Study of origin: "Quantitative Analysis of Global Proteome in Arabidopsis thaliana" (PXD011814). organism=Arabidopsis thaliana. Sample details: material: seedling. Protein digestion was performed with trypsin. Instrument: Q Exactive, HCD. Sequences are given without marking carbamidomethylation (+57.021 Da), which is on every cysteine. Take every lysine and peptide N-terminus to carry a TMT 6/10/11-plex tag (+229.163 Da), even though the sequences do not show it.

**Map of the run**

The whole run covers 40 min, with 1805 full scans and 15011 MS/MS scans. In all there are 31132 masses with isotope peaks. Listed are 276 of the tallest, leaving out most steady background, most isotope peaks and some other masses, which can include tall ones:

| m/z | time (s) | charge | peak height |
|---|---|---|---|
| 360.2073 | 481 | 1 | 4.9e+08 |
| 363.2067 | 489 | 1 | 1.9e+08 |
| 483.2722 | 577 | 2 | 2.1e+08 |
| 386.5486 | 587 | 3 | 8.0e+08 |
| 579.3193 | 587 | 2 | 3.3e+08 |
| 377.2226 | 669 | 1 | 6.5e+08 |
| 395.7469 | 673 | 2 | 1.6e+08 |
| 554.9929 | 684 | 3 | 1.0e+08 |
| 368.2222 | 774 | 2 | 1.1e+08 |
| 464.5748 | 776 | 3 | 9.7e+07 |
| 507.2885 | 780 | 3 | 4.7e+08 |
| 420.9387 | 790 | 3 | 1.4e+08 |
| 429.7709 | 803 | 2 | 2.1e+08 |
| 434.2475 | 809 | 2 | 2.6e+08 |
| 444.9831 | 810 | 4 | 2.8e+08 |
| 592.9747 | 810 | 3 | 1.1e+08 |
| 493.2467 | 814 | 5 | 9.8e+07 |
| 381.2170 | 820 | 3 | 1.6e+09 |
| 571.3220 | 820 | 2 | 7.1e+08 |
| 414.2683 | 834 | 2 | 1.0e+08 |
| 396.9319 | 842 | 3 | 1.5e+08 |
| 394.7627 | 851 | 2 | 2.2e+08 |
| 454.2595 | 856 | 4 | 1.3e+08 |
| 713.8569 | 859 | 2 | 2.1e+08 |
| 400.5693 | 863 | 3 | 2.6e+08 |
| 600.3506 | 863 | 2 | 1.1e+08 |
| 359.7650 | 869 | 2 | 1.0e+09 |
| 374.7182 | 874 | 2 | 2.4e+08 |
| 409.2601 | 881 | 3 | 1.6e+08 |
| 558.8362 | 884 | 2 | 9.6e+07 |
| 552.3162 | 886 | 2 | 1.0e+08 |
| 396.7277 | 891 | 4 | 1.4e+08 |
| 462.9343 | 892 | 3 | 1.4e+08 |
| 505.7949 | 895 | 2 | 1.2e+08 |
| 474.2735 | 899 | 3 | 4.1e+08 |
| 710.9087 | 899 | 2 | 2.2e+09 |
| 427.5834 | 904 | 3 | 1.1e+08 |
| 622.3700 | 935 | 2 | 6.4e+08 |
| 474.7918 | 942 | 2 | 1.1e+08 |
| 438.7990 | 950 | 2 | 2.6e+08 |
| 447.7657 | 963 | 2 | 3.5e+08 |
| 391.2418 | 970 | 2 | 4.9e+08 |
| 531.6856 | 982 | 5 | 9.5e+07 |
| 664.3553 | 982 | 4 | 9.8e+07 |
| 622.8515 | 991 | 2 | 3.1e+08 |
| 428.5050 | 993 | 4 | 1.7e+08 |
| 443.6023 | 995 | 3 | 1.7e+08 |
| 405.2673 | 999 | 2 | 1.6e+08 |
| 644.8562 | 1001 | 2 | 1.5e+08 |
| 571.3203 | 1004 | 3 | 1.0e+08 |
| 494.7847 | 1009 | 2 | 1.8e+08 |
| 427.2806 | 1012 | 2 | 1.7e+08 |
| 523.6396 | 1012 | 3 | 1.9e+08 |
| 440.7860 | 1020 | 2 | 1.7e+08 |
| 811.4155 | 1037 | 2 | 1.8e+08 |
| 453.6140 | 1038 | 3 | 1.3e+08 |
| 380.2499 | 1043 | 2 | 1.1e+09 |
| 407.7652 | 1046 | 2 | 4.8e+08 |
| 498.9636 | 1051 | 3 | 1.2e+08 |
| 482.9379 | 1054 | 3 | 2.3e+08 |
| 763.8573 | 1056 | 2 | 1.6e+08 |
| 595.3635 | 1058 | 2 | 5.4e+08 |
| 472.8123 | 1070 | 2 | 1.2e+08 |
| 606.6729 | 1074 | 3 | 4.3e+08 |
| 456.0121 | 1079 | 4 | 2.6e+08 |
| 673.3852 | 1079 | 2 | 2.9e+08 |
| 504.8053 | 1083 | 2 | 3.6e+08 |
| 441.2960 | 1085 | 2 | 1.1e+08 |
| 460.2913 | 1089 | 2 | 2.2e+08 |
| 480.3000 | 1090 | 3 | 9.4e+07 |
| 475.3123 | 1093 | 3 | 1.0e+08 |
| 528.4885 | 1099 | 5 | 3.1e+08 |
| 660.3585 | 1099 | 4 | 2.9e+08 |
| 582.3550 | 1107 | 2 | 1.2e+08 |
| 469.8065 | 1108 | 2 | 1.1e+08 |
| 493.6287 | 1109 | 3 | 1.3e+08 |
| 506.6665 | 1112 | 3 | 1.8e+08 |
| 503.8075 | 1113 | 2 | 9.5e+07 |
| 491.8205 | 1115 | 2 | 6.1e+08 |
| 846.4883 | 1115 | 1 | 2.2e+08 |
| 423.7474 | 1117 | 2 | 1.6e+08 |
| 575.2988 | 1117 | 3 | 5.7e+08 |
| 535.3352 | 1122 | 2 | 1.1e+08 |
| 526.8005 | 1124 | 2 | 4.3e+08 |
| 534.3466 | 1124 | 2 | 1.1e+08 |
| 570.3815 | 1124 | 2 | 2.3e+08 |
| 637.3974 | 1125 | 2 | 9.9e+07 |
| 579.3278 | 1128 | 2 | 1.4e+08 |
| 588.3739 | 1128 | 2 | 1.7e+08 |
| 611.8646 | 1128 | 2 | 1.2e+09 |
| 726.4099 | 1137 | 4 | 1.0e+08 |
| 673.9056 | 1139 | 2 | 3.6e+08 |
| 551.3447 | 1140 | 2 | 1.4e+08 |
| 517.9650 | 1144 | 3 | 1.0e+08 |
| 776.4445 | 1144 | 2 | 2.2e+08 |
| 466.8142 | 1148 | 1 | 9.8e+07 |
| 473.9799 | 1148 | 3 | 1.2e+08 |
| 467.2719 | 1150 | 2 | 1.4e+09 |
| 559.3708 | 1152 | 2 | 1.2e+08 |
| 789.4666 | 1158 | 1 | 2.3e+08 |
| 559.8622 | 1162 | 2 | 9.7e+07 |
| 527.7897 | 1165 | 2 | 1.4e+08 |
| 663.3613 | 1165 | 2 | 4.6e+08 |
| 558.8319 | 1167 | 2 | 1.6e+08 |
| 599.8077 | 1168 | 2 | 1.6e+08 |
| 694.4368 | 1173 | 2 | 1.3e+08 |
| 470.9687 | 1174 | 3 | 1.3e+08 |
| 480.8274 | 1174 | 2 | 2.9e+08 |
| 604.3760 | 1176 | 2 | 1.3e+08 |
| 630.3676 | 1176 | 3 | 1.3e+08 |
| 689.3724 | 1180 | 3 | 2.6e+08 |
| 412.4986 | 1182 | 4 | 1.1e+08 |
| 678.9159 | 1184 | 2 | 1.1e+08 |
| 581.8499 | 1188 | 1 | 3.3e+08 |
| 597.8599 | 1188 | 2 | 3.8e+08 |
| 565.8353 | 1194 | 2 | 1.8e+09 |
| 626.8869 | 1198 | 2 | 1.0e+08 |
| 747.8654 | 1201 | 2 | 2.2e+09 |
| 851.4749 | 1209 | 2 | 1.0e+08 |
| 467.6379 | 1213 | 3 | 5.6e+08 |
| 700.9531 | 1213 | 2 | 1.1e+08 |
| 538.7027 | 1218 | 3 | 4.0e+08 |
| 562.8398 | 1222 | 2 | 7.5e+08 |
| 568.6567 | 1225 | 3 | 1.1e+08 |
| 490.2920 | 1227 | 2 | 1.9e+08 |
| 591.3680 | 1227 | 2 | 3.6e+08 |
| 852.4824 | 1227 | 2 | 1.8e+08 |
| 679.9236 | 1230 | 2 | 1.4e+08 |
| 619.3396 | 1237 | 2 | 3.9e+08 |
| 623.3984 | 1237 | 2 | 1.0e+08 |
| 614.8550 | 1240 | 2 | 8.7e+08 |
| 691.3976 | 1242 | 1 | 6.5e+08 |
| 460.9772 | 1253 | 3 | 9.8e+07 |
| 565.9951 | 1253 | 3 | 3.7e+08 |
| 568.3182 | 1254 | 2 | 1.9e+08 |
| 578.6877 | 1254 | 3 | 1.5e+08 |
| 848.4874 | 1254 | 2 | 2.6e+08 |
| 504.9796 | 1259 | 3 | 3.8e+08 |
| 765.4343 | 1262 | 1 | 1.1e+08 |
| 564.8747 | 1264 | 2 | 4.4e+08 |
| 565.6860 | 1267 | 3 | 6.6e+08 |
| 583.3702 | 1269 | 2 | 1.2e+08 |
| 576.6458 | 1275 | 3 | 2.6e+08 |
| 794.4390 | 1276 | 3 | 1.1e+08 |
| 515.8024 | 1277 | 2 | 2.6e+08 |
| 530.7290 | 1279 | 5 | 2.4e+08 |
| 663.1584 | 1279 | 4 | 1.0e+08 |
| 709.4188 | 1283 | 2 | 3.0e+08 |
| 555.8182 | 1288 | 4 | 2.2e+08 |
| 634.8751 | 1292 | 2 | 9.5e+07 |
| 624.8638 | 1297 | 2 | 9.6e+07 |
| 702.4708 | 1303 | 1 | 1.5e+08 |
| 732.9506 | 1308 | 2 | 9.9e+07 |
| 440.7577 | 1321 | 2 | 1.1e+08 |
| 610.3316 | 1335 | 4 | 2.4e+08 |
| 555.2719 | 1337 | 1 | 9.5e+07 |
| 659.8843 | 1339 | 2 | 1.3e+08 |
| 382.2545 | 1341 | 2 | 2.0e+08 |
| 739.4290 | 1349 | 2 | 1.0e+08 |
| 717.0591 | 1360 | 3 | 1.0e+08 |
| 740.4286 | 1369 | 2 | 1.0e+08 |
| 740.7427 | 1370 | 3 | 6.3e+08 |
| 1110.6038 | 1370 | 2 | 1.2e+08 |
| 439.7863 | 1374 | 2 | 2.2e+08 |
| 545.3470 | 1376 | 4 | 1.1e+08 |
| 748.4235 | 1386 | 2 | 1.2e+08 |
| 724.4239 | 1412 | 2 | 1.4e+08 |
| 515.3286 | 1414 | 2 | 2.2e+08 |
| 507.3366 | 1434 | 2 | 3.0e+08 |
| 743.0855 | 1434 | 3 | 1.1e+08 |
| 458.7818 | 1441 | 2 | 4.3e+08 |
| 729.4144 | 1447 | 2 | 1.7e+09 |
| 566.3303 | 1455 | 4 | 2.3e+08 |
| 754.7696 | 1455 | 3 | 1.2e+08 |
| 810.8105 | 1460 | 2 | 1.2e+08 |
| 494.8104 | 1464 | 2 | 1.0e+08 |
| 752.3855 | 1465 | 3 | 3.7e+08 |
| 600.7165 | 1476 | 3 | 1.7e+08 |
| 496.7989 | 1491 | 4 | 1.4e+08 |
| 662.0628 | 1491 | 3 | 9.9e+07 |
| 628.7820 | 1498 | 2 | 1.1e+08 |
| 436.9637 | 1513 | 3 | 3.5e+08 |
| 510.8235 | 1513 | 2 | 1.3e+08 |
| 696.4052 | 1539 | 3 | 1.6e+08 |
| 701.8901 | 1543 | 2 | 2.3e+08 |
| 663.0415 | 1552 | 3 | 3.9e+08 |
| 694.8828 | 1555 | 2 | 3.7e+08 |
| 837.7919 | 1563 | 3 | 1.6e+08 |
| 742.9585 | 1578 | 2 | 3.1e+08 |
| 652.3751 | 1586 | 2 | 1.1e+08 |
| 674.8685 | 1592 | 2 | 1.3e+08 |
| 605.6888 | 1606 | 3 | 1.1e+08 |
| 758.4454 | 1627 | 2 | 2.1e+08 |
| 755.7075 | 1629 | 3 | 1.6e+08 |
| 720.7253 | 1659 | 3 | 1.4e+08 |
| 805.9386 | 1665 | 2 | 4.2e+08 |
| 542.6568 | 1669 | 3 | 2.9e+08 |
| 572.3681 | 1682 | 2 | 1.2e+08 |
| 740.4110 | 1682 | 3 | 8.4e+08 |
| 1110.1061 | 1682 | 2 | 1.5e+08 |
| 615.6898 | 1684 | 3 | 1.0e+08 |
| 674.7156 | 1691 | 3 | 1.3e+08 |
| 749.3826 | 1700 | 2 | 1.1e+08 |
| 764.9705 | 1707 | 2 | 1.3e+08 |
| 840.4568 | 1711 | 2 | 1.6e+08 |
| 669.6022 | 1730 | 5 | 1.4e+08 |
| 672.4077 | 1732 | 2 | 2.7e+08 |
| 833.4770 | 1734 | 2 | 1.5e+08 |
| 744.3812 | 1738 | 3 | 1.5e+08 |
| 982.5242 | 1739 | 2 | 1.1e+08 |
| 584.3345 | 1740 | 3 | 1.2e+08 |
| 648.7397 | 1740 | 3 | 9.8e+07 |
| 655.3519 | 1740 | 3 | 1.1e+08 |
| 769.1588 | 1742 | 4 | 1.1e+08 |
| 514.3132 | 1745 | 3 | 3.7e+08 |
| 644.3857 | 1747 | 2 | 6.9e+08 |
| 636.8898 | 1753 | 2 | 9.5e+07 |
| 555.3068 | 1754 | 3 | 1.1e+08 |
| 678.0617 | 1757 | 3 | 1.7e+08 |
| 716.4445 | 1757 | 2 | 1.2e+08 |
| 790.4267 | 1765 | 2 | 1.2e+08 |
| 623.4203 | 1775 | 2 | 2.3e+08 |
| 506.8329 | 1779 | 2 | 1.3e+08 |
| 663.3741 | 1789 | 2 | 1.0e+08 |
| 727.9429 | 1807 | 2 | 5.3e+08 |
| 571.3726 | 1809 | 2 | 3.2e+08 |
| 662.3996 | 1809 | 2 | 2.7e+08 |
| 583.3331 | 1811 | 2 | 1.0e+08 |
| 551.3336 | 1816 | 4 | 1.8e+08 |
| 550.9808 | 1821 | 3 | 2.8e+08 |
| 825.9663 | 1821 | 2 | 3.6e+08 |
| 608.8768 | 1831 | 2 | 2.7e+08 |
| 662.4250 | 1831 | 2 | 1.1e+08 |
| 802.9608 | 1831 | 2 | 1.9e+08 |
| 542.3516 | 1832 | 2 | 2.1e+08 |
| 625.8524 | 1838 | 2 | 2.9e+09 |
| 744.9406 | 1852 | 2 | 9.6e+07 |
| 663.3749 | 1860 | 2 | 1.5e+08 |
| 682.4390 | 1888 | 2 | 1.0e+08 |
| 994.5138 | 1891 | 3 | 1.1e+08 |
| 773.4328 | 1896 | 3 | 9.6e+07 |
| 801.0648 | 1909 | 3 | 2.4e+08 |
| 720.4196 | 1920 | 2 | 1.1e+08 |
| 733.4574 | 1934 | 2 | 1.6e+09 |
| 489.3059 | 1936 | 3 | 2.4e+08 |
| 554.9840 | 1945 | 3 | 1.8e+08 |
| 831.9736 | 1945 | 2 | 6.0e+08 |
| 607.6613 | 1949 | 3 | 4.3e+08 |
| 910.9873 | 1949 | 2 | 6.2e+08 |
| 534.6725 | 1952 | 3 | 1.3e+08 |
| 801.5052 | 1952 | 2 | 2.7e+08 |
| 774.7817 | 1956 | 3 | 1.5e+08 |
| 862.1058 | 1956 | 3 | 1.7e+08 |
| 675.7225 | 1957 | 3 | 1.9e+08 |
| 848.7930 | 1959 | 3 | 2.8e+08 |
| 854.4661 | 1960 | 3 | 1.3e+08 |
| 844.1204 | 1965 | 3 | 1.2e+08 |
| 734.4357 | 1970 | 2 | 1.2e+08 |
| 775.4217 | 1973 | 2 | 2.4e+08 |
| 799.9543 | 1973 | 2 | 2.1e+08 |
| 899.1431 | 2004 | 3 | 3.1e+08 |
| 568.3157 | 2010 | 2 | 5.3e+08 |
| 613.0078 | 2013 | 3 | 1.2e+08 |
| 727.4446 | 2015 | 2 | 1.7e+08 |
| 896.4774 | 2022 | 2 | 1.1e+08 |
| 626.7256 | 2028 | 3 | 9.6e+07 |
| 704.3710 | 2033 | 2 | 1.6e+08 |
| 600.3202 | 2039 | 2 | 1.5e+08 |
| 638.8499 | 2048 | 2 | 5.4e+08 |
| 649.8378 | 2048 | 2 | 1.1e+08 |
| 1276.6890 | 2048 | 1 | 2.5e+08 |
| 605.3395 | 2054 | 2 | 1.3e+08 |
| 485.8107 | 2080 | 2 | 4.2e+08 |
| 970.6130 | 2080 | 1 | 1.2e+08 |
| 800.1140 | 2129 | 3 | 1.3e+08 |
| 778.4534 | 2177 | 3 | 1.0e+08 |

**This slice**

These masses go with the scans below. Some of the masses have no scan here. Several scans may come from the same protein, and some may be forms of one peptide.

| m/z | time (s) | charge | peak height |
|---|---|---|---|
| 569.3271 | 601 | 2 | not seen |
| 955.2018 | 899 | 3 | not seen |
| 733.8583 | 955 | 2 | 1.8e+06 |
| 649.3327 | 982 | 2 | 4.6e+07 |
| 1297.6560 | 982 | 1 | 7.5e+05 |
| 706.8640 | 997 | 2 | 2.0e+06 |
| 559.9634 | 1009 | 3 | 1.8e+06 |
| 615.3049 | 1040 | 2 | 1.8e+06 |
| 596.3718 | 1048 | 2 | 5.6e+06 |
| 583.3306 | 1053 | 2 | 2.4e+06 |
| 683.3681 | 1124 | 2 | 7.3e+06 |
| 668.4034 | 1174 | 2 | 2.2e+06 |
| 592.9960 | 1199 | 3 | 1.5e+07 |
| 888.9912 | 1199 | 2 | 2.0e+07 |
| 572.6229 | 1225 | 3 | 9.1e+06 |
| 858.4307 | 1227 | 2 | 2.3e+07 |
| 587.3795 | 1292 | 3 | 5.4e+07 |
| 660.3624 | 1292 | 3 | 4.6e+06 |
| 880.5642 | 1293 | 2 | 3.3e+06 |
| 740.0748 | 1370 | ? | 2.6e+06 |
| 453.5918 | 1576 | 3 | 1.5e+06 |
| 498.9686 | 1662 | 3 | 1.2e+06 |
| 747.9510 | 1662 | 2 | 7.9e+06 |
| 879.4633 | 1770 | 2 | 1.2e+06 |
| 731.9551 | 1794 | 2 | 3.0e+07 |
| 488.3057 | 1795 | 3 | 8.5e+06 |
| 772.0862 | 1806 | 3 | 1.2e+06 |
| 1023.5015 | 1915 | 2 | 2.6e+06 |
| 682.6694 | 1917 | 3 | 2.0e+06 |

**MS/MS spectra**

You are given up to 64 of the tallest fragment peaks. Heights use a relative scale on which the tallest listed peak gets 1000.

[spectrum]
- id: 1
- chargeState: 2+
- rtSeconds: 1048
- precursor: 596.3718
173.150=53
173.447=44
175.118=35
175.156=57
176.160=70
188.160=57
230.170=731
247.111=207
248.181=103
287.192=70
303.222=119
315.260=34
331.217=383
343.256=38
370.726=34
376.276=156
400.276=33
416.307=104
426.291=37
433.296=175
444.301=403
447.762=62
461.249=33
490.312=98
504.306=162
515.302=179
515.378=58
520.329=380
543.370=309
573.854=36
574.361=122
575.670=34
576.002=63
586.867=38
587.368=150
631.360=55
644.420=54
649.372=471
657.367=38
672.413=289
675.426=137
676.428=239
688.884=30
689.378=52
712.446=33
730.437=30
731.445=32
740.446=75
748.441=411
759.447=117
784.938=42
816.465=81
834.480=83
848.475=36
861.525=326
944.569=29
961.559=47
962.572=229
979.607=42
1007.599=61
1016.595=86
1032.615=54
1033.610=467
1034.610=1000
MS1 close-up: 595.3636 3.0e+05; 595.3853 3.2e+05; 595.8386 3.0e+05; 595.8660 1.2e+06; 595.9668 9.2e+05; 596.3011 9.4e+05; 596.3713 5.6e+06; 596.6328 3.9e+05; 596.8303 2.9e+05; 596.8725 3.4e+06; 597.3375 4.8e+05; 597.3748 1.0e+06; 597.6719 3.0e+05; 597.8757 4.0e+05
First choice: TLVESGK (0.99)
Source protein: Transaldolase (AN1_LOCUS22108, A0A654G0W2)
Explained peaks: tag ion (230.170); a1 (303.222); b1 (331.217); y1 (376.276); a2 (416.307); b2-H2O (426.291); y2 (433.296); b2 (444.301); a3 (515.378); y3 (520.329); b3 (543.370); p-H2O++ (587.368); y4-H2O (631.360); a4 (644.420); y4 (649.372); b4 (672.413); a5 (731.445); y5 (748.441); b5 (759.447); b6 (816.465); y6 (861.525)

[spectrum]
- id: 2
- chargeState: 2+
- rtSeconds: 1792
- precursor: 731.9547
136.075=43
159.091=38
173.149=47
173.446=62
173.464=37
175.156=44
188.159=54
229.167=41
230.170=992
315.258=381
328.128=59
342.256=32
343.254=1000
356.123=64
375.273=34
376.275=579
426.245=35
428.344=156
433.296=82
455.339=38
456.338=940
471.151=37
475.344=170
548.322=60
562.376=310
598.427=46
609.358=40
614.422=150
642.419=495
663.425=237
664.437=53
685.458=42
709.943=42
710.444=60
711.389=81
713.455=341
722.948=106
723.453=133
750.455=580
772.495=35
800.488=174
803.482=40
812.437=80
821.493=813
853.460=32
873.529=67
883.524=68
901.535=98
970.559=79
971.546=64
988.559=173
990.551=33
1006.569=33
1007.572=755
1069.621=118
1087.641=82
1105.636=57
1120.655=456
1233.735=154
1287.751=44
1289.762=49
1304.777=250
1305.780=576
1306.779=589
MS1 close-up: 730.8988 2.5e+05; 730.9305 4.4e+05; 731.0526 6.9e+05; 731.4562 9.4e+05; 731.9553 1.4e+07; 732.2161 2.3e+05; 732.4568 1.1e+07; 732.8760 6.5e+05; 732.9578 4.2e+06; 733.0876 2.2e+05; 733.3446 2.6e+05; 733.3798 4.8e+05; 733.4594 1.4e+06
First choice: LLWASTSVK (0.99)
Source protein: Transaldolase (AN1_LOCUS22108, A0A654G0W2)
Explained peaks: immonium W (159.091); tag ion (230.170); a1 (315.258); b1 (343.254); y1 (376.275); a2 (428.344); b2 (456.338); y2 (475.344); y3 (562.376); a3 (614.422); b3 (642.419); y4 (663.425); a4 (685.458); b4 (713.455); p-H2O++ (722.948); p-H2O++ isotope (723.453); y5 (750.455); a5 (772.495); b5 (800.488); y6-H2O (803.482); y6 (821.493); b6-H2O (883.524); b6 (901.535); b7-H2O (970.559); b7 (988.559); y7-NH3 (990.551); y7 (1007.572); b8-H2O (1069.621); b8 (1087.641); y8 (1120.655)

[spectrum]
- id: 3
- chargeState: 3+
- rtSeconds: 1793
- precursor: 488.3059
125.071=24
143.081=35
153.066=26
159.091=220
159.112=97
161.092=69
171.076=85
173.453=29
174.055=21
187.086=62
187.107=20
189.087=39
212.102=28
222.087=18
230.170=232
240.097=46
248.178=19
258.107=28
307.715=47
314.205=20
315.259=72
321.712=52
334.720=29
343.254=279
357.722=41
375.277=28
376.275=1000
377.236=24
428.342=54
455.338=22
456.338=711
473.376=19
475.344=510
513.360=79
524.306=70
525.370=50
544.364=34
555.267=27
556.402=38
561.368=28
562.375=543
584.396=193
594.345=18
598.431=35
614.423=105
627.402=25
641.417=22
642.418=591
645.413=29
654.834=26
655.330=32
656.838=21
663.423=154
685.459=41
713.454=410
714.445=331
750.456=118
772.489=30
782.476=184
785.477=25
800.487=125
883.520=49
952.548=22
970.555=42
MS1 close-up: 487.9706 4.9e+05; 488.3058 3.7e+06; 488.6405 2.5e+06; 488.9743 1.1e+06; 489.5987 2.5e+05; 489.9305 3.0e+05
The same neutral mass as scan 2, at another charge and at about the same time. Shared peaks include scan 2's b3, b4, b5, y1, y2, y3, y4 and y5.
First choice: LLWASTSVK (0.99)
Source protein: Transaldolase (AN1_LOCUS22108, A0A654G0W2)
Explained peaks: immonium W (159.091); internal SV-CO (159.112); internal ST-CO (161.092); internal ST-H2O (171.076); internal SV (187.107); internal ST (189.087); tag ion (230.170); a1 (315.259); b1 (343.254); y1 (376.275); a2 (428.342); b2 (456.338); y2 (475.344); y3-H2O (544.364); y3 (562.375); a3 (614.423); b3 (642.418); y4-H2O (645.413); y4 (663.423); a4 (685.459); b4 (713.454); y5 (750.456); a5 (772.489); b5-H2O (782.476); b5 (800.487); b6-H2O (883.520); b7-H2O (970.555)

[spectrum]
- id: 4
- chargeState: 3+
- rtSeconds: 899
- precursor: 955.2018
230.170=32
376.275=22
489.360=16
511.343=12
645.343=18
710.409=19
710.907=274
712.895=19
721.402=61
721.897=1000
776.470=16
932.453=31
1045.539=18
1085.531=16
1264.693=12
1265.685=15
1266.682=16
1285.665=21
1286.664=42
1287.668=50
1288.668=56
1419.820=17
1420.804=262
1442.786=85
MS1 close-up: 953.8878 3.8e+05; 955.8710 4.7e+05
First choice: no peptide assigned

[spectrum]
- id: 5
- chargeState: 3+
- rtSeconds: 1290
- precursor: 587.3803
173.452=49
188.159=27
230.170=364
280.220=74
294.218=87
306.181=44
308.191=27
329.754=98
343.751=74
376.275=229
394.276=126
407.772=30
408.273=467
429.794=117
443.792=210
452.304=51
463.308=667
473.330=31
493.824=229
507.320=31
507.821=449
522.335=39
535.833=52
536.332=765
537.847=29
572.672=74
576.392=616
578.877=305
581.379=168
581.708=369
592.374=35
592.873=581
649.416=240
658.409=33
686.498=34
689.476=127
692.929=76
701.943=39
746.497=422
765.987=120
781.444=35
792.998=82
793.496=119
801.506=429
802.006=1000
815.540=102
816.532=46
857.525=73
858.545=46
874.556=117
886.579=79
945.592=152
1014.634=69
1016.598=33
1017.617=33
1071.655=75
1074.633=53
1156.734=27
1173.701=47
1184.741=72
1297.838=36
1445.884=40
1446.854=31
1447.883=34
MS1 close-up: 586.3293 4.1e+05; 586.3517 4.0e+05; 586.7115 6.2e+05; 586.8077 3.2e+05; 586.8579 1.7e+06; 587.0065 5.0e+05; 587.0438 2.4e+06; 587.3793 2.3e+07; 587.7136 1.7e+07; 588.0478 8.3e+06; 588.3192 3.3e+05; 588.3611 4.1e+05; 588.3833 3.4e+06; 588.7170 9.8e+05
First choice: KVEAQGLLSK (0.99)
Source protein: 3-ketoacyl-CoA thiolase 2, peroxisomal (PED1, Q56WD9)
Explained peaks: tag ion (230.170); b1++ (294.218); b2++ (343.751); y1 (376.275); b3++ (408.273); b4++ (443.792); y2 (463.308); b5++ (507.821); b6++ (536.332); y3 (576.392); p-H2O+++ (581.379); p-NH3+++ (581.708); b7++ (592.873); b8++ (649.416); b2 (686.498); y4 (689.476); b9++ (692.929); y5 (746.497); b3 (815.540); y6-NH3 (857.525); y6 (874.556); b4 (886.579); y7 (945.592); b5 (1014.634); b6 (1071.655); y8 (1074.633); y9 (1173.701); b7 (1184.741)

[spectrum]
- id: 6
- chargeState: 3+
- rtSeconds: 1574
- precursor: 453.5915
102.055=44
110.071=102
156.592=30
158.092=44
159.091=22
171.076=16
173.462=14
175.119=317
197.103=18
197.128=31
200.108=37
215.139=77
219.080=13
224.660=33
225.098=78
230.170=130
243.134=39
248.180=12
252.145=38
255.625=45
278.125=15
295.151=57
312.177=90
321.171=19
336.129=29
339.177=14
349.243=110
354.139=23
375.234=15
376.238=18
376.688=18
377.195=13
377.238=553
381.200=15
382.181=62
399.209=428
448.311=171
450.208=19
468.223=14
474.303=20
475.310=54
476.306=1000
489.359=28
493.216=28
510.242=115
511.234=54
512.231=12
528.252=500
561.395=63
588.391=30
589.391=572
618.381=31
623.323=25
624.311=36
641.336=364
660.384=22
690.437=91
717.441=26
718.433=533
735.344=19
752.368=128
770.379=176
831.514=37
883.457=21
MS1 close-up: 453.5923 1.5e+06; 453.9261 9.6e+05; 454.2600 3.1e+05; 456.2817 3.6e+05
First choice: FVLELESHR (0.99)
Source protein: Zinc finger (C3HC4-type RING finger) family protein (IAP1, F4ICB5)
Explained peaks: immonium E (102.055); immonium H (110.071); y2++ (156.592); y1-NH3 (158.092); y1 (175.119); internal SH-CO (197.103); y3++ (200.108); internal LE-CO (215.139); internal SH (225.098); tag ion (230.170); internal LE (243.134); y4-H2O++ (255.625); y2-NH3 (295.151); y2 (312.177); y5++ (321.171); internal ESH-H2O (336.129); a1 (349.243); internal ESH (354.139); y6-H2O++ (376.688); b1 (377.238); y3-H2O (381.200); y3-NH3 (382.181); y3 (399.209); a2 (448.311); b2 (476.306); y4-H2O (510.242); y4 (528.252); a3 (561.395); b3 (589.391); y5-H2O (623.323); y5-NH3 (624.311); y5 (641.336); a4 (690.437); b4 (718.433); y6-H2O (752.368); y6 (770.379); b5 (831.514); y7 (883.457)

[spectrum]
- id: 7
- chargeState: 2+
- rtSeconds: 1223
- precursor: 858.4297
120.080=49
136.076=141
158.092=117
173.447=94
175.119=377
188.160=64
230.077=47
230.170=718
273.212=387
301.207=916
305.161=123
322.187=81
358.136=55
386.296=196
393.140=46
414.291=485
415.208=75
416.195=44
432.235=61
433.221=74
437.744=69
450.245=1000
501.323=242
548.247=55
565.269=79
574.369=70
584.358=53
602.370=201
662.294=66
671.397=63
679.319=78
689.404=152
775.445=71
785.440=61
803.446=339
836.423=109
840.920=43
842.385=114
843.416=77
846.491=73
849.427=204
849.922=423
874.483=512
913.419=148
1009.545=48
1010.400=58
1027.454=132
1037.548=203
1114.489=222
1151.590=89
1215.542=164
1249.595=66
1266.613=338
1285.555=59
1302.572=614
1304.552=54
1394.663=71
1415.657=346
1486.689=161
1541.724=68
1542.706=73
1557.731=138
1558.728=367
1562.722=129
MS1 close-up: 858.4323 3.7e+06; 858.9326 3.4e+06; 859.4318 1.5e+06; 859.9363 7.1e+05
First choice: AISTSNAYNDQFR (0.99)
Source protein: Transaldolase (AN1_LOCUS22108, A0A654G0W2)
Explained peaks: immonium F (120.080); immonium Y (136.076); y1-NH3 (158.092); y1 (175.119); internal ND (230.077); tag ion (230.170); a1 (273.212); b1 (301.207); y2-NH3 (305.161); y2 (322.187); internal NDQ (358.136); a2 (386.296); internal YND (393.140); b2 (414.291); y3-H2O (432.235); y3-NH3 (433.221); y3 (450.245); b3 (501.323); y4-NH3 (548.247); y4 (565.269); b4-H2O (584.358); b4 (602.370); y5-NH3 (662.294); b5-H2O (671.397); y5 (679.319); b5 (689.404); a6 (775.445); b6-H2O (785.440); b6 (803.446); y6 (842.385); a7 (846.491); p-H2O++ (849.427); p-NH3++ (849.922); b7 (874.483); y7 (913.419); a8 (1009.545); y8 (1027.454); b8 (1037.548); y9 (1114.489); b9 (1151.590); y10 (1215.542); b10-NH3 (1249.595); b10 (1266.613); y11-NH3 (1285.555); y11 (1302.572); b11 (1394.663); y12 (1415.657)

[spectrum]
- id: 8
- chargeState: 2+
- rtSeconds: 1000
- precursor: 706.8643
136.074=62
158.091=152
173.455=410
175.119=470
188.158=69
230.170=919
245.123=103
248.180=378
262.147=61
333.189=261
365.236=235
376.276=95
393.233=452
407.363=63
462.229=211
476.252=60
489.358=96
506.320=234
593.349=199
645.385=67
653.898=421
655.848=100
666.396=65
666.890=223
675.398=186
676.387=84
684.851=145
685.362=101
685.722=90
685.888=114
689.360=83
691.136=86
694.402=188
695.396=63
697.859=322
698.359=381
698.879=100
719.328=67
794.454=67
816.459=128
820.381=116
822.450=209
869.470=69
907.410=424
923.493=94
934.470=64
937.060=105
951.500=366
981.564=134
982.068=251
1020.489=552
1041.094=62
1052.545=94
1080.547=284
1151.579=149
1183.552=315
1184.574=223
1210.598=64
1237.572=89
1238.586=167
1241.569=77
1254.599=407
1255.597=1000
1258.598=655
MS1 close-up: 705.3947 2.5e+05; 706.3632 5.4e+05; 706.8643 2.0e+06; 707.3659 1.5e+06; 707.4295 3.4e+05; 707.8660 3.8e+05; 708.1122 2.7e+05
First choice: YLSTQEEASR (0.99)
Source protein: hypothetical protein (AT9943_LOCUS1053, A0A7G2DS91)
Explained peaks: immonium Y (136.074); y1-NH3 (158.091); y1 (175.119); tag ion (230.170); y2-NH3 (245.123); y2 (262.147); y3 (333.189); a1 (365.236); b1 (393.233); y4 (462.229); b2 (506.320); b3 (593.349); b4-H2O (676.387); b4 (694.402); p-H2O++ (697.859); p-NH3++ (698.359); y6 (719.328); y7 (820.381); b5 (822.450); y8 (907.410); b6-NH3 (934.470); b6 (951.500); y9 (1020.489); a7 (1052.545); b7 (1080.547); b8 (1151.579); b9 (1238.586)

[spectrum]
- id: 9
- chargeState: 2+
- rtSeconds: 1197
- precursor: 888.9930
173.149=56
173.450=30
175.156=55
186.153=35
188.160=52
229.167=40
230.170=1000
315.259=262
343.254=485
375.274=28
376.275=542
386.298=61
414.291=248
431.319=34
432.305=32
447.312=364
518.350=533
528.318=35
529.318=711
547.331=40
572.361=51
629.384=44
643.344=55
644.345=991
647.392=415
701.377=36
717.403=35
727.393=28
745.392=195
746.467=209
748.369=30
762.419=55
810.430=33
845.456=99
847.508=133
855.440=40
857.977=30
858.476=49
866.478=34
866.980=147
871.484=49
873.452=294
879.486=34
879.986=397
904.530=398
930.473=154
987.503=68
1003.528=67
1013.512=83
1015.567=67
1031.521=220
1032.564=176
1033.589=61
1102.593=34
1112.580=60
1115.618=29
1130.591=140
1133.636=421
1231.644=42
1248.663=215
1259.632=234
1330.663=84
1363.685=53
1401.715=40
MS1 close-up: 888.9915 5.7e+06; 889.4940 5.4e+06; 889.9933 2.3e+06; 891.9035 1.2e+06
First choice: LADDTQGTVEAAK (0.99)
Source protein: Transaldolase (AN1_LOCUS22108, A0A654G0W2)
Explained peaks: tag ion (230.170); a1 (315.259); b1 (343.254); y1 (376.275); a2 (386.298); b2 (414.291); y2 (447.312); y3 (518.350); b3 (529.318); y4-H2O (629.384); b4 (644.345); y4 (647.392); a5 (717.403); b5 (745.392); y5 (746.467); a6 (845.456); y6 (847.508); b6-H2O (855.440); b6 (873.452); p-H2O++ (879.986); y7 (904.530); b7 (930.473); a8 (1003.528); b8-H2O (1013.512); y8-NH3 (1015.567); b8 (1031.521); a9 (1102.593); b9-H2O (1112.580); y9-H2O (1115.618); b9 (1130.591); y9 (1133.636); y10-NH3 (1231.644); y10 (1248.663); b10 (1259.632); b11 (1330.663); y11 (1363.685); b12 (1401.715)

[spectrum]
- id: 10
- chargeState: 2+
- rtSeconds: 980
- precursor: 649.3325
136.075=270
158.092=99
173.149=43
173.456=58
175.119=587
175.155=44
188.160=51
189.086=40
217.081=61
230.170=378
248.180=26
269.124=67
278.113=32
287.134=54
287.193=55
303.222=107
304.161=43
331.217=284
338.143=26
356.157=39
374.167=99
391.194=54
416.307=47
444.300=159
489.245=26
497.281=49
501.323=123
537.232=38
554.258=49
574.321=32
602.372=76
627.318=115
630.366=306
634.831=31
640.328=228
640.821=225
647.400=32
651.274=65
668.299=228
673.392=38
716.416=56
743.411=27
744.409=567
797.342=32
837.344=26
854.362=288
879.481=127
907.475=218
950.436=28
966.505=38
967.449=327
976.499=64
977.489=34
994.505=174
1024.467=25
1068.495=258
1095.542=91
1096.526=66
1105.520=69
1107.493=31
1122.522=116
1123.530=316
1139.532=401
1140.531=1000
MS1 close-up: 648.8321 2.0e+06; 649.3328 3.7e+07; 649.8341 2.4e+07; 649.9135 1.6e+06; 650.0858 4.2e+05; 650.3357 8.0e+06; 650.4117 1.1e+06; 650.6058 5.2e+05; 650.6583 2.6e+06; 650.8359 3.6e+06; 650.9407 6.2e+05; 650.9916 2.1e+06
First choice: TLGENYSER (0.99)
Source protein: Prohibitin-2, mitochondrial (PHB2, Q9ZNT7)
Explained peaks: immonium Y (136.075); y1-NH3 (158.092); y1 (175.119); internal SE-CO (189.086); internal SE (217.081); tag ion (230.170); internal NY (278.113); y2-NH3 (287.134); a1 (303.222); y2 (304.161); b1 (331.217); y3-NH3 (374.167); y3 (391.194); a2 (416.307); b2 (444.300); b3 (501.323); y4-NH3 (537.232); y4 (554.258); a4 (602.372); b4 (630.366); p-H2O++ (640.328); p-NH3++ (640.821); y5-NH3 (651.274); y5 (668.299); a5 (716.416); b5 (744.409); y6 (797.342); y7-NH3 (837.344); y7 (854.362); a6 (879.481); b6 (907.475); a7 (966.505); y8 (967.449); b7-H2O (976.499); b7 (994.505)

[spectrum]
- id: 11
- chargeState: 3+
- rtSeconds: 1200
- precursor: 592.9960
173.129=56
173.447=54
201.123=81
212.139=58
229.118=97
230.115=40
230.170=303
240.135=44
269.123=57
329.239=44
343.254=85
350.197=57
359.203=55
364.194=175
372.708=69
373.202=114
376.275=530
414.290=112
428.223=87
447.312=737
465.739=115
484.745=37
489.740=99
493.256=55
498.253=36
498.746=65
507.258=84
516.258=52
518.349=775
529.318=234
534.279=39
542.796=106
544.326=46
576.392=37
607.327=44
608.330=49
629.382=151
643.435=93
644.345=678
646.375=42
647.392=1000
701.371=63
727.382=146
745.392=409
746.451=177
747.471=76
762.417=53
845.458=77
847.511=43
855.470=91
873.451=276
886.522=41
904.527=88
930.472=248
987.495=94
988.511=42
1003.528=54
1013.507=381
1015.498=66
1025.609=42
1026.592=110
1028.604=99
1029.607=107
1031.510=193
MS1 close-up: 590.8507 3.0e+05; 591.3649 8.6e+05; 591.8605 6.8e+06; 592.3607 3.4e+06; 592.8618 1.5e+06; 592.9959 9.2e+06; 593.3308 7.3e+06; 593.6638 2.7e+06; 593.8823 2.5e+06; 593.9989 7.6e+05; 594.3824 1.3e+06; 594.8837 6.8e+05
The same neutral mass as scan 9, at another charge and at about the same time. Recurring here: that scan's b7, b8, y1, y2, y3, y4, y6 and y7.
First choice: LADDTQGTVEAAK (0.99)
Source protein: Transaldolase (AN1_LOCUS22108, A0A654G0W2)
Explained peaks: internal TV-CO (173.129); internal TV (201.123); internal VE (229.118); internal TQ (230.115); tag ion (230.170); b1 (343.254); y1 (376.275); b2 (414.290); y2 (447.312); y3 (518.349); b3 (529.318); y4-H2O (629.382); b4 (644.345); y4 (647.392); b5-H2O (727.382); b5 (745.392); a6 (845.458); y6 (847.511); b6 (873.451); y7-H2O (886.522); y7 (904.527); b7 (930.472); a8 (1003.528); b8-H2O (1013.507); b8 (1031.510)

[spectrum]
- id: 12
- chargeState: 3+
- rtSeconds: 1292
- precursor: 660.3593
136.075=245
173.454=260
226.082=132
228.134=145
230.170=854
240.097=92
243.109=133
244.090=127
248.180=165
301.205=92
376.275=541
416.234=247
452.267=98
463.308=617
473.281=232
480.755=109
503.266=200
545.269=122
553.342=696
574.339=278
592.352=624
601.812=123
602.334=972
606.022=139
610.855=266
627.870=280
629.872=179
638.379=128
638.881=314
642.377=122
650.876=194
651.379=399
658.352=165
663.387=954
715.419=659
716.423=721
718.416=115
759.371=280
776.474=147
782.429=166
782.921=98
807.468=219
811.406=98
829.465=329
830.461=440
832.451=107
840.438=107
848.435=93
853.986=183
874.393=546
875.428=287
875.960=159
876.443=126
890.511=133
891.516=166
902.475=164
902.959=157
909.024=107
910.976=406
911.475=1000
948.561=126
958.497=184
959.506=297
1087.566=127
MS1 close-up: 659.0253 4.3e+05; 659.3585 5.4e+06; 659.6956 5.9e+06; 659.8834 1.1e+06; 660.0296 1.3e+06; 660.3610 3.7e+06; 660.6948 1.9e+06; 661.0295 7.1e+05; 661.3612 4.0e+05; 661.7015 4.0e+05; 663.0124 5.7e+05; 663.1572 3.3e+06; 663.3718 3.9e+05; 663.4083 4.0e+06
First choice: ADEVDDWGKEK (0.99)
Source protein: Eukaryotic translation initiation factor 4B1 (EIF4B1, Q9LIN5)
Explained peaks: tag ion (230.170); b1 (301.205); y1 (376.275); b2 (416.234); y5++ (553.342); y6++ (610.855); b5 (759.371); y9++ (782.429); b6 (874.393)

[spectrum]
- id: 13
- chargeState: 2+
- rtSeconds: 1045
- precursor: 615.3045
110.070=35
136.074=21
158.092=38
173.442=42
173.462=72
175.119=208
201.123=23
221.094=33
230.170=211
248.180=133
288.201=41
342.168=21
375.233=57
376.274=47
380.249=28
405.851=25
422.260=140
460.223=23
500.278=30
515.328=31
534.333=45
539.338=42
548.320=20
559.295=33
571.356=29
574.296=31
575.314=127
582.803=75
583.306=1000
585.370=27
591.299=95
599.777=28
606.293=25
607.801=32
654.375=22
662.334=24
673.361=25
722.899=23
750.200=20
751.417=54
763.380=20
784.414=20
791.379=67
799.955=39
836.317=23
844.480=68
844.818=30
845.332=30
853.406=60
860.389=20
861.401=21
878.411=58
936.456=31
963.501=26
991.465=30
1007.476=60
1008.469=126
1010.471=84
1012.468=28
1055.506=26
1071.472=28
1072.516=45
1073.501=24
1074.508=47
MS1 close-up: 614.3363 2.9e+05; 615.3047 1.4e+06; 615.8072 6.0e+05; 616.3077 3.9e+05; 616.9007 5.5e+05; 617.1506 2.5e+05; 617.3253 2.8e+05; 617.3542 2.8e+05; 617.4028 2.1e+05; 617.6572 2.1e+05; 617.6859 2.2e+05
First choice: M[Oxidation]YDAESLR (0.90)
Source protein: V-type proton ATPase subunit c''1 (VHA-c''1, Q9SZY7) (or a close relative)
Explained peaks: immonium Y (136.074); y1-NH3 (158.092); y1 (175.119); tag ion (230.170); y2 (288.201); y3 (375.233); y5 (575.314); p-CH4SO++ (583.306); b3-CH4SO (591.299); p-H2O++ (606.293); b4-CH4SO (662.334); b5-CH4SO (791.379); y7 (853.406); b6-CH4SO (878.411); b7 (1055.506)

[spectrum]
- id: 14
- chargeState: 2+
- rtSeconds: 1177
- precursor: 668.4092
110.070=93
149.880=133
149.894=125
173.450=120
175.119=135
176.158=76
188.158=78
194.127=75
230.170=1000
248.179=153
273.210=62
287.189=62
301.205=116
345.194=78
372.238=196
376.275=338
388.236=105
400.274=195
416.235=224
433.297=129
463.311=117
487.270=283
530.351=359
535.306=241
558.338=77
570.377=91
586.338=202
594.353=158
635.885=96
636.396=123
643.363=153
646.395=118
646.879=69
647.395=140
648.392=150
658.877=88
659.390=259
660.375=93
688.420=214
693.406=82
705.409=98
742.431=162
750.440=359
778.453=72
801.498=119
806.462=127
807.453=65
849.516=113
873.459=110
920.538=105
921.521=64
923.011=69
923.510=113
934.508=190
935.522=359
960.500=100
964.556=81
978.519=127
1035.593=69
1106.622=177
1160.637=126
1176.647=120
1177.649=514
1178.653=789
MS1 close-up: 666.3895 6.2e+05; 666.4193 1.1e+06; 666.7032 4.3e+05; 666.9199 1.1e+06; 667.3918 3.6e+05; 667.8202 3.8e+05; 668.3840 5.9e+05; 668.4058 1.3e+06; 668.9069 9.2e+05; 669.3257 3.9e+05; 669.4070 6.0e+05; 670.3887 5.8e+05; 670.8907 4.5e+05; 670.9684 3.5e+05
First choice: no peptide assigned

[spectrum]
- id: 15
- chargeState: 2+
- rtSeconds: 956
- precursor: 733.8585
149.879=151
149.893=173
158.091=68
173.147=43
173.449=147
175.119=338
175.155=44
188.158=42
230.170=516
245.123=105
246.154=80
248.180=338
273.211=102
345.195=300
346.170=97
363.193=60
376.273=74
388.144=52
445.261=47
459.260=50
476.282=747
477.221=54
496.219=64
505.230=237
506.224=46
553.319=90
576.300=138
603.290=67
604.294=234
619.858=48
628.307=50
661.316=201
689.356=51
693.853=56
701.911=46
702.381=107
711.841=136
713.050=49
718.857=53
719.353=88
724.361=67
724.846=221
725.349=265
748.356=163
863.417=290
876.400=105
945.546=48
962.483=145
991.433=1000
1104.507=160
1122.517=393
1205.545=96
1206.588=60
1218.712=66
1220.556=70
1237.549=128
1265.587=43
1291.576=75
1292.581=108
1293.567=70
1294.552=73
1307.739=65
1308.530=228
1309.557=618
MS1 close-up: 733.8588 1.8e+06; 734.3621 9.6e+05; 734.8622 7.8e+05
First choice: DCVGSQDLTSR (0.99)
Source protein: Ribonuclease 2 (RNS2, P42814)
Explained peaks: y1-NH3 (158.091); y1 (175.119); tag ion (230.170); y2-NH3 (245.123); b1 (345.195); y3-NH3 (346.170); y3 (363.193); internal GSQD (388.144); y4-NH3 (459.260); y4 (476.282); b2 (505.230); a3 (576.300); b3 (604.294); b4 (661.316); p-H2O++ (724.846); p-NH3++ (725.349); b5 (748.356); y8 (863.417); b6 (876.400); y9 (962.483); b7 (991.433); b8 (1104.507); y10 (1122.517); b9 (1205.545); b10 (1292.581)

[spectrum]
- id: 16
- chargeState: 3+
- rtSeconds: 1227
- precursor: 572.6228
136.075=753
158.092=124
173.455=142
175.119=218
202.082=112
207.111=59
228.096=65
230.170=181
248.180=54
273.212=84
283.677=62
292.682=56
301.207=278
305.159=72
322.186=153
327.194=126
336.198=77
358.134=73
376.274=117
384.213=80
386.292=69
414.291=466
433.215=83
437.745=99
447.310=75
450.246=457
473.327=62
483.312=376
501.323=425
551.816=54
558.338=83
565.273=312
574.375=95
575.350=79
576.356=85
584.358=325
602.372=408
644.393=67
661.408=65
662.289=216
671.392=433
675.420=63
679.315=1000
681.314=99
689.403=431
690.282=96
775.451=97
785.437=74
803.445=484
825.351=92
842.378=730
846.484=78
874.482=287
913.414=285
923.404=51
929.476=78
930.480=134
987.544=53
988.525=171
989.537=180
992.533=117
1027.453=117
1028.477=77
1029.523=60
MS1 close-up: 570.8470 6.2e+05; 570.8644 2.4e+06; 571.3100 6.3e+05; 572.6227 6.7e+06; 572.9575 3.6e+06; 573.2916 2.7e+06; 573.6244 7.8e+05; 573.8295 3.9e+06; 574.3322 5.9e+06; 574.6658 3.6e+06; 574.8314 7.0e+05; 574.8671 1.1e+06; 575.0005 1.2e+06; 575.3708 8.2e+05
Same neutral mass as scan 7, at another charge and at about the same time. Shared peaks include that scan's y1, y2, y3, y4, y5, y6, y7 and y8.
First choice: AISTSNAYNDQFR (0.99)
Source protein: Transaldolase (AN1_LOCUS22108, A0A654G0W2)
Explained peaks: immonium Y (136.075); y1-NH3 (158.092); y1 (175.119); internal SN (202.082); tag ion (230.170); a1 (273.212); b1 (301.207); y2-NH3 (305.159); y2 (322.186); internal NDQ (358.134); a2 (386.292); b2 (414.291); y3-NH3 (433.215); y3 (450.246); a3 (473.327); b3-H2O (483.312); b3 (501.323); y4 (565.273); a4 (574.375); b4-H2O (584.358); b4 (602.372); a5 (661.408); y5-NH3 (662.289); b5-H2O (671.392); y5 (679.315); b5 (689.403); a6 (775.451); b6-H2O (785.437); b6 (803.445); y6-NH3 (825.351); y6 (842.378); a7 (846.484); b7 (874.482); y7 (913.414); y8 (1027.453)

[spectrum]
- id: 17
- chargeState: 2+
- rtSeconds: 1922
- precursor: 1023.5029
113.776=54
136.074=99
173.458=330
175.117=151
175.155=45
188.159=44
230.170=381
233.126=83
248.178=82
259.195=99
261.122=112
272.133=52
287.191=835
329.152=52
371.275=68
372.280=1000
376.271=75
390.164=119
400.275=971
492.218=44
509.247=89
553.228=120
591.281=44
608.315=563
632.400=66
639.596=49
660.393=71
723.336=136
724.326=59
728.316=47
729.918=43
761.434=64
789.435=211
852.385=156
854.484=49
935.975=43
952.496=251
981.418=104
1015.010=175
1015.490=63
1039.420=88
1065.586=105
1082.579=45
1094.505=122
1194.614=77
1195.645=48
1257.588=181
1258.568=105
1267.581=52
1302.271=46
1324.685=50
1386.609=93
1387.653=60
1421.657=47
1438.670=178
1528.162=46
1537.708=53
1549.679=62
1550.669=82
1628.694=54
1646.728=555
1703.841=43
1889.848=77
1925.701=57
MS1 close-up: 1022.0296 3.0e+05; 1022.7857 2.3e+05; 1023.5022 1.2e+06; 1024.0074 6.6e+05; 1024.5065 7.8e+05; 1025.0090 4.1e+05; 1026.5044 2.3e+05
First choice: GIPYEYIEEDVYGNR (0.99)
Source protein: Glutathione S-transferase U8 (GSTU8, Q9SR36)
Explained peaks: immonium Y (136.074); y1 (175.117); tag ion (230.170); internal PY-CO (233.126); a1 (259.195); internal PY (261.122); y2-NH3 (272.133); b1 (287.191); y3-NH3 (329.152); a2 (372.280); internal PYE (390.164); b2 (400.275); y4-NH3 (492.218); y4 (509.247); internal PYEY (553.228); y5-NH3 (591.281); y5 (608.315); a4 (632.400); b4 (660.393); y6 (723.336); a5 (761.434); b5 (789.435); y7 (852.385); b6 (952.496); y8 (981.418); p-NH3++ (1015.010); b7 (1065.586); y9 (1094.505); b8 (1194.614); y10 (1257.588); y11 (1386.609); b10 (1438.670); y12 (1549.679); y12 isotope (1550.669); y13-H2O (1628.694); y13 (1646.728)

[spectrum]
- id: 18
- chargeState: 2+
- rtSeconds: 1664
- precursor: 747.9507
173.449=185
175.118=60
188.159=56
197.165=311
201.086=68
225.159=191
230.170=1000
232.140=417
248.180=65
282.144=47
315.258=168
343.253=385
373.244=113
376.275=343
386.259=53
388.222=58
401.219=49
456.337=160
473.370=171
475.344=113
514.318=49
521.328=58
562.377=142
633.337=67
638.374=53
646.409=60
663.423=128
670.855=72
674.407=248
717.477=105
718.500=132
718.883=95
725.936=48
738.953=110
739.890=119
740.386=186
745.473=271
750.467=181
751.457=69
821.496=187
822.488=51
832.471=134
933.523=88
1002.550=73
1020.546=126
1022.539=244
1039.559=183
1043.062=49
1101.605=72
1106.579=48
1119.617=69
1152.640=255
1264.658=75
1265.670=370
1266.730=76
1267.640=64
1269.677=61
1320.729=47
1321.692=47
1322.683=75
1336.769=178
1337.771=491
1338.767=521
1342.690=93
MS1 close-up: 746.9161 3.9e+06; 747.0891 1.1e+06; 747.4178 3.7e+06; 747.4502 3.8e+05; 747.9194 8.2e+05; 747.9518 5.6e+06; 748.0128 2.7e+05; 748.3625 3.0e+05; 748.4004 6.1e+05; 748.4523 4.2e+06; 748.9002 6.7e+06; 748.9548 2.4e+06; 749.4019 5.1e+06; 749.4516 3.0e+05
Relative to scan 3, this peptide measures about 31.99 Da heavier. Recurring here: that scan's b1, b2, y1, y2, y3 and y4. Shifted by that mass: that scan's b3 to 674.407, b5 to 832.471.
First choice: LLW[Dioxidation]ASTSVK (0.90)
Source protein: Transaldolase (AN1_LOCUS22108, A0A654G0W2)
Explained peaks: tag ion (230.170); a1 (315.258); b1 (343.253); y1 (376.275); b2 (456.337); y2 (475.344); y3 (562.377); a3 (646.409); y4 (663.423); b3 (674.407); p-H2O++ (738.953); y6 (821.496); b5 (832.471); b6 (933.523); b7-H2O (1002.550); b7 (1020.546); y7-NH3 (1022.539); y7 (1039.559); b8-H2O (1101.605); b8 (1119.617); y8 (1152.640)

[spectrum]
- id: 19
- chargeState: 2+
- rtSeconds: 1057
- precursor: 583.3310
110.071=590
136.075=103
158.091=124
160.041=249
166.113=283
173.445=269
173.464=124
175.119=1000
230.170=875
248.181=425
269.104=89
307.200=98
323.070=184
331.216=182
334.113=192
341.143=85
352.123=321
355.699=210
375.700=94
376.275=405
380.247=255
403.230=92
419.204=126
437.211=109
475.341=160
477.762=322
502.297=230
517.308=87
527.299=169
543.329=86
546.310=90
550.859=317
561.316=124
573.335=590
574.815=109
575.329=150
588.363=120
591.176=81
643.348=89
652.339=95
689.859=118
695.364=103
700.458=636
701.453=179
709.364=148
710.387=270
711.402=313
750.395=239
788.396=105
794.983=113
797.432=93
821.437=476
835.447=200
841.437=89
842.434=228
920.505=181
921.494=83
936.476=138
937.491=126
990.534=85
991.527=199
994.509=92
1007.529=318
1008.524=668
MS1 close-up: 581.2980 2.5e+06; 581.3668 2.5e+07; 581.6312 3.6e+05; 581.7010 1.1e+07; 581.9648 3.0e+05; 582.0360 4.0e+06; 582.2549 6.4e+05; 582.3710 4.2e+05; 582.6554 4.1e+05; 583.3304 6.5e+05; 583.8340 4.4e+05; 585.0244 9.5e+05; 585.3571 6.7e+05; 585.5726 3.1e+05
First choice: TNTFGAVAR (0.98)
Source protein: Asparagine--tRNA ligase, chloroplastic/mitochondrial (SYNO, O48593)
Explained peaks: y1-NH3 (158.091); y1 (175.119); tag ion (230.170); b1 (331.216); b3 (546.310); p-NH3++ (574.815); b5 (750.395); b6 (821.437); y8 (835.447); b7 (920.505); b8 (991.527)

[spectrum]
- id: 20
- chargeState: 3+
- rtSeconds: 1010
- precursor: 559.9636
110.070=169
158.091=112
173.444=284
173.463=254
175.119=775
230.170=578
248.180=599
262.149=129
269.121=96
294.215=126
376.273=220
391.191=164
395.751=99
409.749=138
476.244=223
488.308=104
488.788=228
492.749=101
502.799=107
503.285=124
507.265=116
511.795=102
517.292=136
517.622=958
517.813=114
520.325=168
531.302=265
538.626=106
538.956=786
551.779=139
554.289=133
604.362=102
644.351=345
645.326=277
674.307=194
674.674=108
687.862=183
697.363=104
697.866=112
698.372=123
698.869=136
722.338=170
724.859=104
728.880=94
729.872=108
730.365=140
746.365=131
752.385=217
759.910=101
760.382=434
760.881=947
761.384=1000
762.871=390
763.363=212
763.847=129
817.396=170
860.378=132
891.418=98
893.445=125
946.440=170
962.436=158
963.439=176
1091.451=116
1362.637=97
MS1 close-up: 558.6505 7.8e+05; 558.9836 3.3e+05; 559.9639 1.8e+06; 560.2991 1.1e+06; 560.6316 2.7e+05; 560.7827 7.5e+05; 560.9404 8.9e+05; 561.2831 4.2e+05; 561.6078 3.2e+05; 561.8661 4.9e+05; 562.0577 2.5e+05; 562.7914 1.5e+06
First choice: KACWGPESER (0.99)
Source protein: Glutathione S-transferase U8 (GSTU8, Q9SR36)
Explained peaks: y1-NH3 (158.091); y1 (175.119); tag ion (230.170); b1++ (294.215); y3 (391.191); b3++ (409.749); b5++ (531.302); p-NH3+++ (554.289); b7++ (644.351); y6 (674.307); b8++ (687.862); b9++ (752.385); y7 (860.378); y9 (1091.451)

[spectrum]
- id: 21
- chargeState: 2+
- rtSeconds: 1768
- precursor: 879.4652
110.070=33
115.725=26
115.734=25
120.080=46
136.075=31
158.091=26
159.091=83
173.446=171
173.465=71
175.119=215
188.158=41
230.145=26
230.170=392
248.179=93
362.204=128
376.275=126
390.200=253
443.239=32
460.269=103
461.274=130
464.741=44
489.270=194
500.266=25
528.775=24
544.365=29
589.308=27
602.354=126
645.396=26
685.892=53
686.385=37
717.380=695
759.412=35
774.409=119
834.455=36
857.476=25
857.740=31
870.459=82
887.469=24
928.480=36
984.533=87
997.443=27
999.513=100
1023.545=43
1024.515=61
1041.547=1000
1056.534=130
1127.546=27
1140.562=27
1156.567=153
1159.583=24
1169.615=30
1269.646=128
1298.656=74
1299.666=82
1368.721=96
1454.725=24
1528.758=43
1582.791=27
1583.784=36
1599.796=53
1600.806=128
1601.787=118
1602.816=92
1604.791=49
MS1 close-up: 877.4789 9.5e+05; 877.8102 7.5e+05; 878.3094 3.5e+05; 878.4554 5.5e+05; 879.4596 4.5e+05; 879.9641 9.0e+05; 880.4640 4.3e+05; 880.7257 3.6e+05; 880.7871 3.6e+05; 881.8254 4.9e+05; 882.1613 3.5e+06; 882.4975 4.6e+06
First choice: CVLDGPGAGIEWVR (0.99)
Source protein: Leucine-rich repeat and WD repeat-containing protein 1 (AT9943_LOCUS5251, A0A7G2E253)
Explained peaks: y1-NH3 (158.091); immonium W (159.091); y1 (175.119); tag ion (230.170); a1 (362.204); b1 (390.200); y3-NH3 (443.239); y3 (460.269); a2 (461.274); b2 (489.270); y4 (589.308); b3 (602.354); b4 (717.380); y6 (759.412); b5 (774.409); p-H2O++ (870.459); y8 (887.469); b7 (928.480); y9 (984.533); b8 (999.513); y10-H2O (1023.545); y10-NH3 (1024.515); y10 (1041.547); b9 (1056.534); y11 (1156.567); b10 (1169.615); y12 (1269.646); b11 (1298.656); b11 isotope (1299.666); y13 (1368.721); b13 (1583.784)

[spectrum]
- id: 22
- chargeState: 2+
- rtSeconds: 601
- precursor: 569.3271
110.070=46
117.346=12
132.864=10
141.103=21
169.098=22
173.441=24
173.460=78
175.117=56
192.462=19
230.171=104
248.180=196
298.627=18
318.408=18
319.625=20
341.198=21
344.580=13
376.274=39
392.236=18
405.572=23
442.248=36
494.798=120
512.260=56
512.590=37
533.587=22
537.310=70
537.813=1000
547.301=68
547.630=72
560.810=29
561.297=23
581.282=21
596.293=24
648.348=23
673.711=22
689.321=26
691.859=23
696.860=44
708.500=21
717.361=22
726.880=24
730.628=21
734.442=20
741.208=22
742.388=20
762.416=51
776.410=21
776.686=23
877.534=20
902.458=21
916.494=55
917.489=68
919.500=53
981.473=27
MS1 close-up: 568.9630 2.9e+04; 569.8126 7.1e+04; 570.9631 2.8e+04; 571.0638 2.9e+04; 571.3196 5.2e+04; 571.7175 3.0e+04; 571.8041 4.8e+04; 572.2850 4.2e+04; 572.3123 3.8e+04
First choice: no reliable match

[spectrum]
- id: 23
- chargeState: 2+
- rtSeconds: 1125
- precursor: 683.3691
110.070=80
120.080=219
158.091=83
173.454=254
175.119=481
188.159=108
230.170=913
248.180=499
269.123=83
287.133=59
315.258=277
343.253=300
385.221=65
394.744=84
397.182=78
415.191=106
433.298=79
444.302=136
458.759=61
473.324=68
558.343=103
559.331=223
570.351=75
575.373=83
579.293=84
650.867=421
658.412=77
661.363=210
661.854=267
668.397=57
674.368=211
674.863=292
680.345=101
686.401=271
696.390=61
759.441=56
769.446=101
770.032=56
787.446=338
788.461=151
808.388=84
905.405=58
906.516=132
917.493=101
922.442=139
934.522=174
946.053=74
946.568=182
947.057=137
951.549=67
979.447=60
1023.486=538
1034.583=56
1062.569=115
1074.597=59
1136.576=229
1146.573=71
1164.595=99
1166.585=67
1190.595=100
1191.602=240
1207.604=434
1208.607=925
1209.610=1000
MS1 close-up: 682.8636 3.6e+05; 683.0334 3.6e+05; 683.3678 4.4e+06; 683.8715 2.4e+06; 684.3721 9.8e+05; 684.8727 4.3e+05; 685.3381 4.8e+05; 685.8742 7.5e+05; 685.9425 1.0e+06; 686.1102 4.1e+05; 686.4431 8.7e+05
First choice: LTNQTFQER (0.99)
Source protein: ubiquitinyl hydrolase 1 (AT9943_LOCUS350, A0A7G2DRW9)
Explained peaks: immonium F (120.080); y1-NH3 (158.091); y1 (175.119); tag ion (230.170); y2-NH3 (287.133); a1 (315.258); b1 (343.253); y3-NH3 (415.191); b2 (444.302); b3 (558.343); y4 (579.293); b4-H2O (668.397); p-H2O++ (674.368); p-NH3++ (674.863); y5 (680.345); b4 (686.401); b5-H2O (769.446); b5 (787.446); y6 (808.388); y7-NH3 (905.405); b6-NH3 (917.493); y7 (922.442); b6 (934.522); y8 (1023.486); a7 (1034.583); b7 (1062.569); b8 (1191.602)

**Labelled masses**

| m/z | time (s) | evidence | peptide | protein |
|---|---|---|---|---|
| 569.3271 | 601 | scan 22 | unknown | - |
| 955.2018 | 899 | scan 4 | unknown | - |
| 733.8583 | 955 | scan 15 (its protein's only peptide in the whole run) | DCVGSQDLTSR | RNS2 (rests on one peptide) |
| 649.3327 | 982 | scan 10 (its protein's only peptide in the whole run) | TLGENYSER | PHB2 (rests on one peptide) |
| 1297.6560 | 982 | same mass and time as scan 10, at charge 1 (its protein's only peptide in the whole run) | TLGENYSER | PHB2 (rests on one peptide) |
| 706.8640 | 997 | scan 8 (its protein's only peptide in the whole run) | YLSTQEEASR | hypothetical protein (A0A7G2DS91) (rests on one peptide) |
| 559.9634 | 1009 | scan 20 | KACWGPESER | GSTU8 |
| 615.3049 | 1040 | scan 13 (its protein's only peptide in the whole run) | M[Oxidation]YDAESLR | VHA-c''1 (or a close relative) (rests on one peptide) |
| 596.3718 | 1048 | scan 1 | TLVESGK | Transaldolase (A0A654G0W2) |
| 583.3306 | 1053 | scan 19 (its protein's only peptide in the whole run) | TNTFGAVAR | SYNO (rests on one peptide) |
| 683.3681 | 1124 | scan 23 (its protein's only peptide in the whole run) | LTNQTFQER | ubiquitinyl hydrolase 1 (A0A7G2DRW9) (rests on one peptide) |
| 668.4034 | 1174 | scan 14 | unknown | - |
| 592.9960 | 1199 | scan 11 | LADDTQGTVEAAK | Transaldolase (A0A654G0W2) |
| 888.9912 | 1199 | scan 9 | LADDTQGTVEAAK | Transaldolase (A0A654G0W2) |
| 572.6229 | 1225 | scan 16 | AISTSNAYNDQFR | Transaldolase (A0A654G0W2) |
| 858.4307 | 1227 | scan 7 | AISTSNAYNDQFR | Transaldolase (A0A654G0W2) |
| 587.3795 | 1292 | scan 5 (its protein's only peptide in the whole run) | KVEAQGLLSK | PED1 (rests on one peptide) |
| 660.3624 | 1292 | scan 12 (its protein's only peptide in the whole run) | ADEVDDWGKEK | EIF4B1 (rests on one peptide) |
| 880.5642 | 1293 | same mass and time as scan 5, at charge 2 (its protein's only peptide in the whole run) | KVEAQGLLSK | PED1 (rests on one peptide) |
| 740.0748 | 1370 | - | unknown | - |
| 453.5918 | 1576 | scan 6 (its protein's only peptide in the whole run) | FVLELESHR | IAP1 (rests on one peptide) |
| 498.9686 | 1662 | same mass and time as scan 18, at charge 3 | LLW[Dioxidation]ASTSVK | Transaldolase (A0A654G0W2) |
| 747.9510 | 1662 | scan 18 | LLW[Dioxidation]ASTSVK | Transaldolase (A0A654G0W2) |
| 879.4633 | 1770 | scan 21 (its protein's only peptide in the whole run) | CVLDGPGAGIEWVR | Leucine-rich repeat and WD repeat-containing protein 1 (A0A7G2E253) (rests on one peptide) |
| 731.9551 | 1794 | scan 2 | LLWASTSVK | Transaldolase (A0A654G0W2) |
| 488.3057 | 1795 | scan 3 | LLWASTSVK | Transaldolase (A0A654G0W2) |
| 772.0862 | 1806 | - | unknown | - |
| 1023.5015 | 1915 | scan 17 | GIPYEYIEEDVYGNR | GSTU8 |
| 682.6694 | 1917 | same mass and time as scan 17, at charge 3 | GIPYEYIEEDVYGNR | GSTU8 |

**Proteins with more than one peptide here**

- Scans 1, 2, 3, 7, 9, 11, 16 and 18: 4 peptides of Transaldolase (AN1_LOCUS22108, A0A654G0W2). These scans cover residues 121-140, 183-195 and 331-339 of its 438 residues.
- Scans 17 and 20: 2 peptides of Glutathione S-transferase U8 (GSTU8, Q9SR36). These scans cover residues 29-43 and 115-124 of its 224 residues.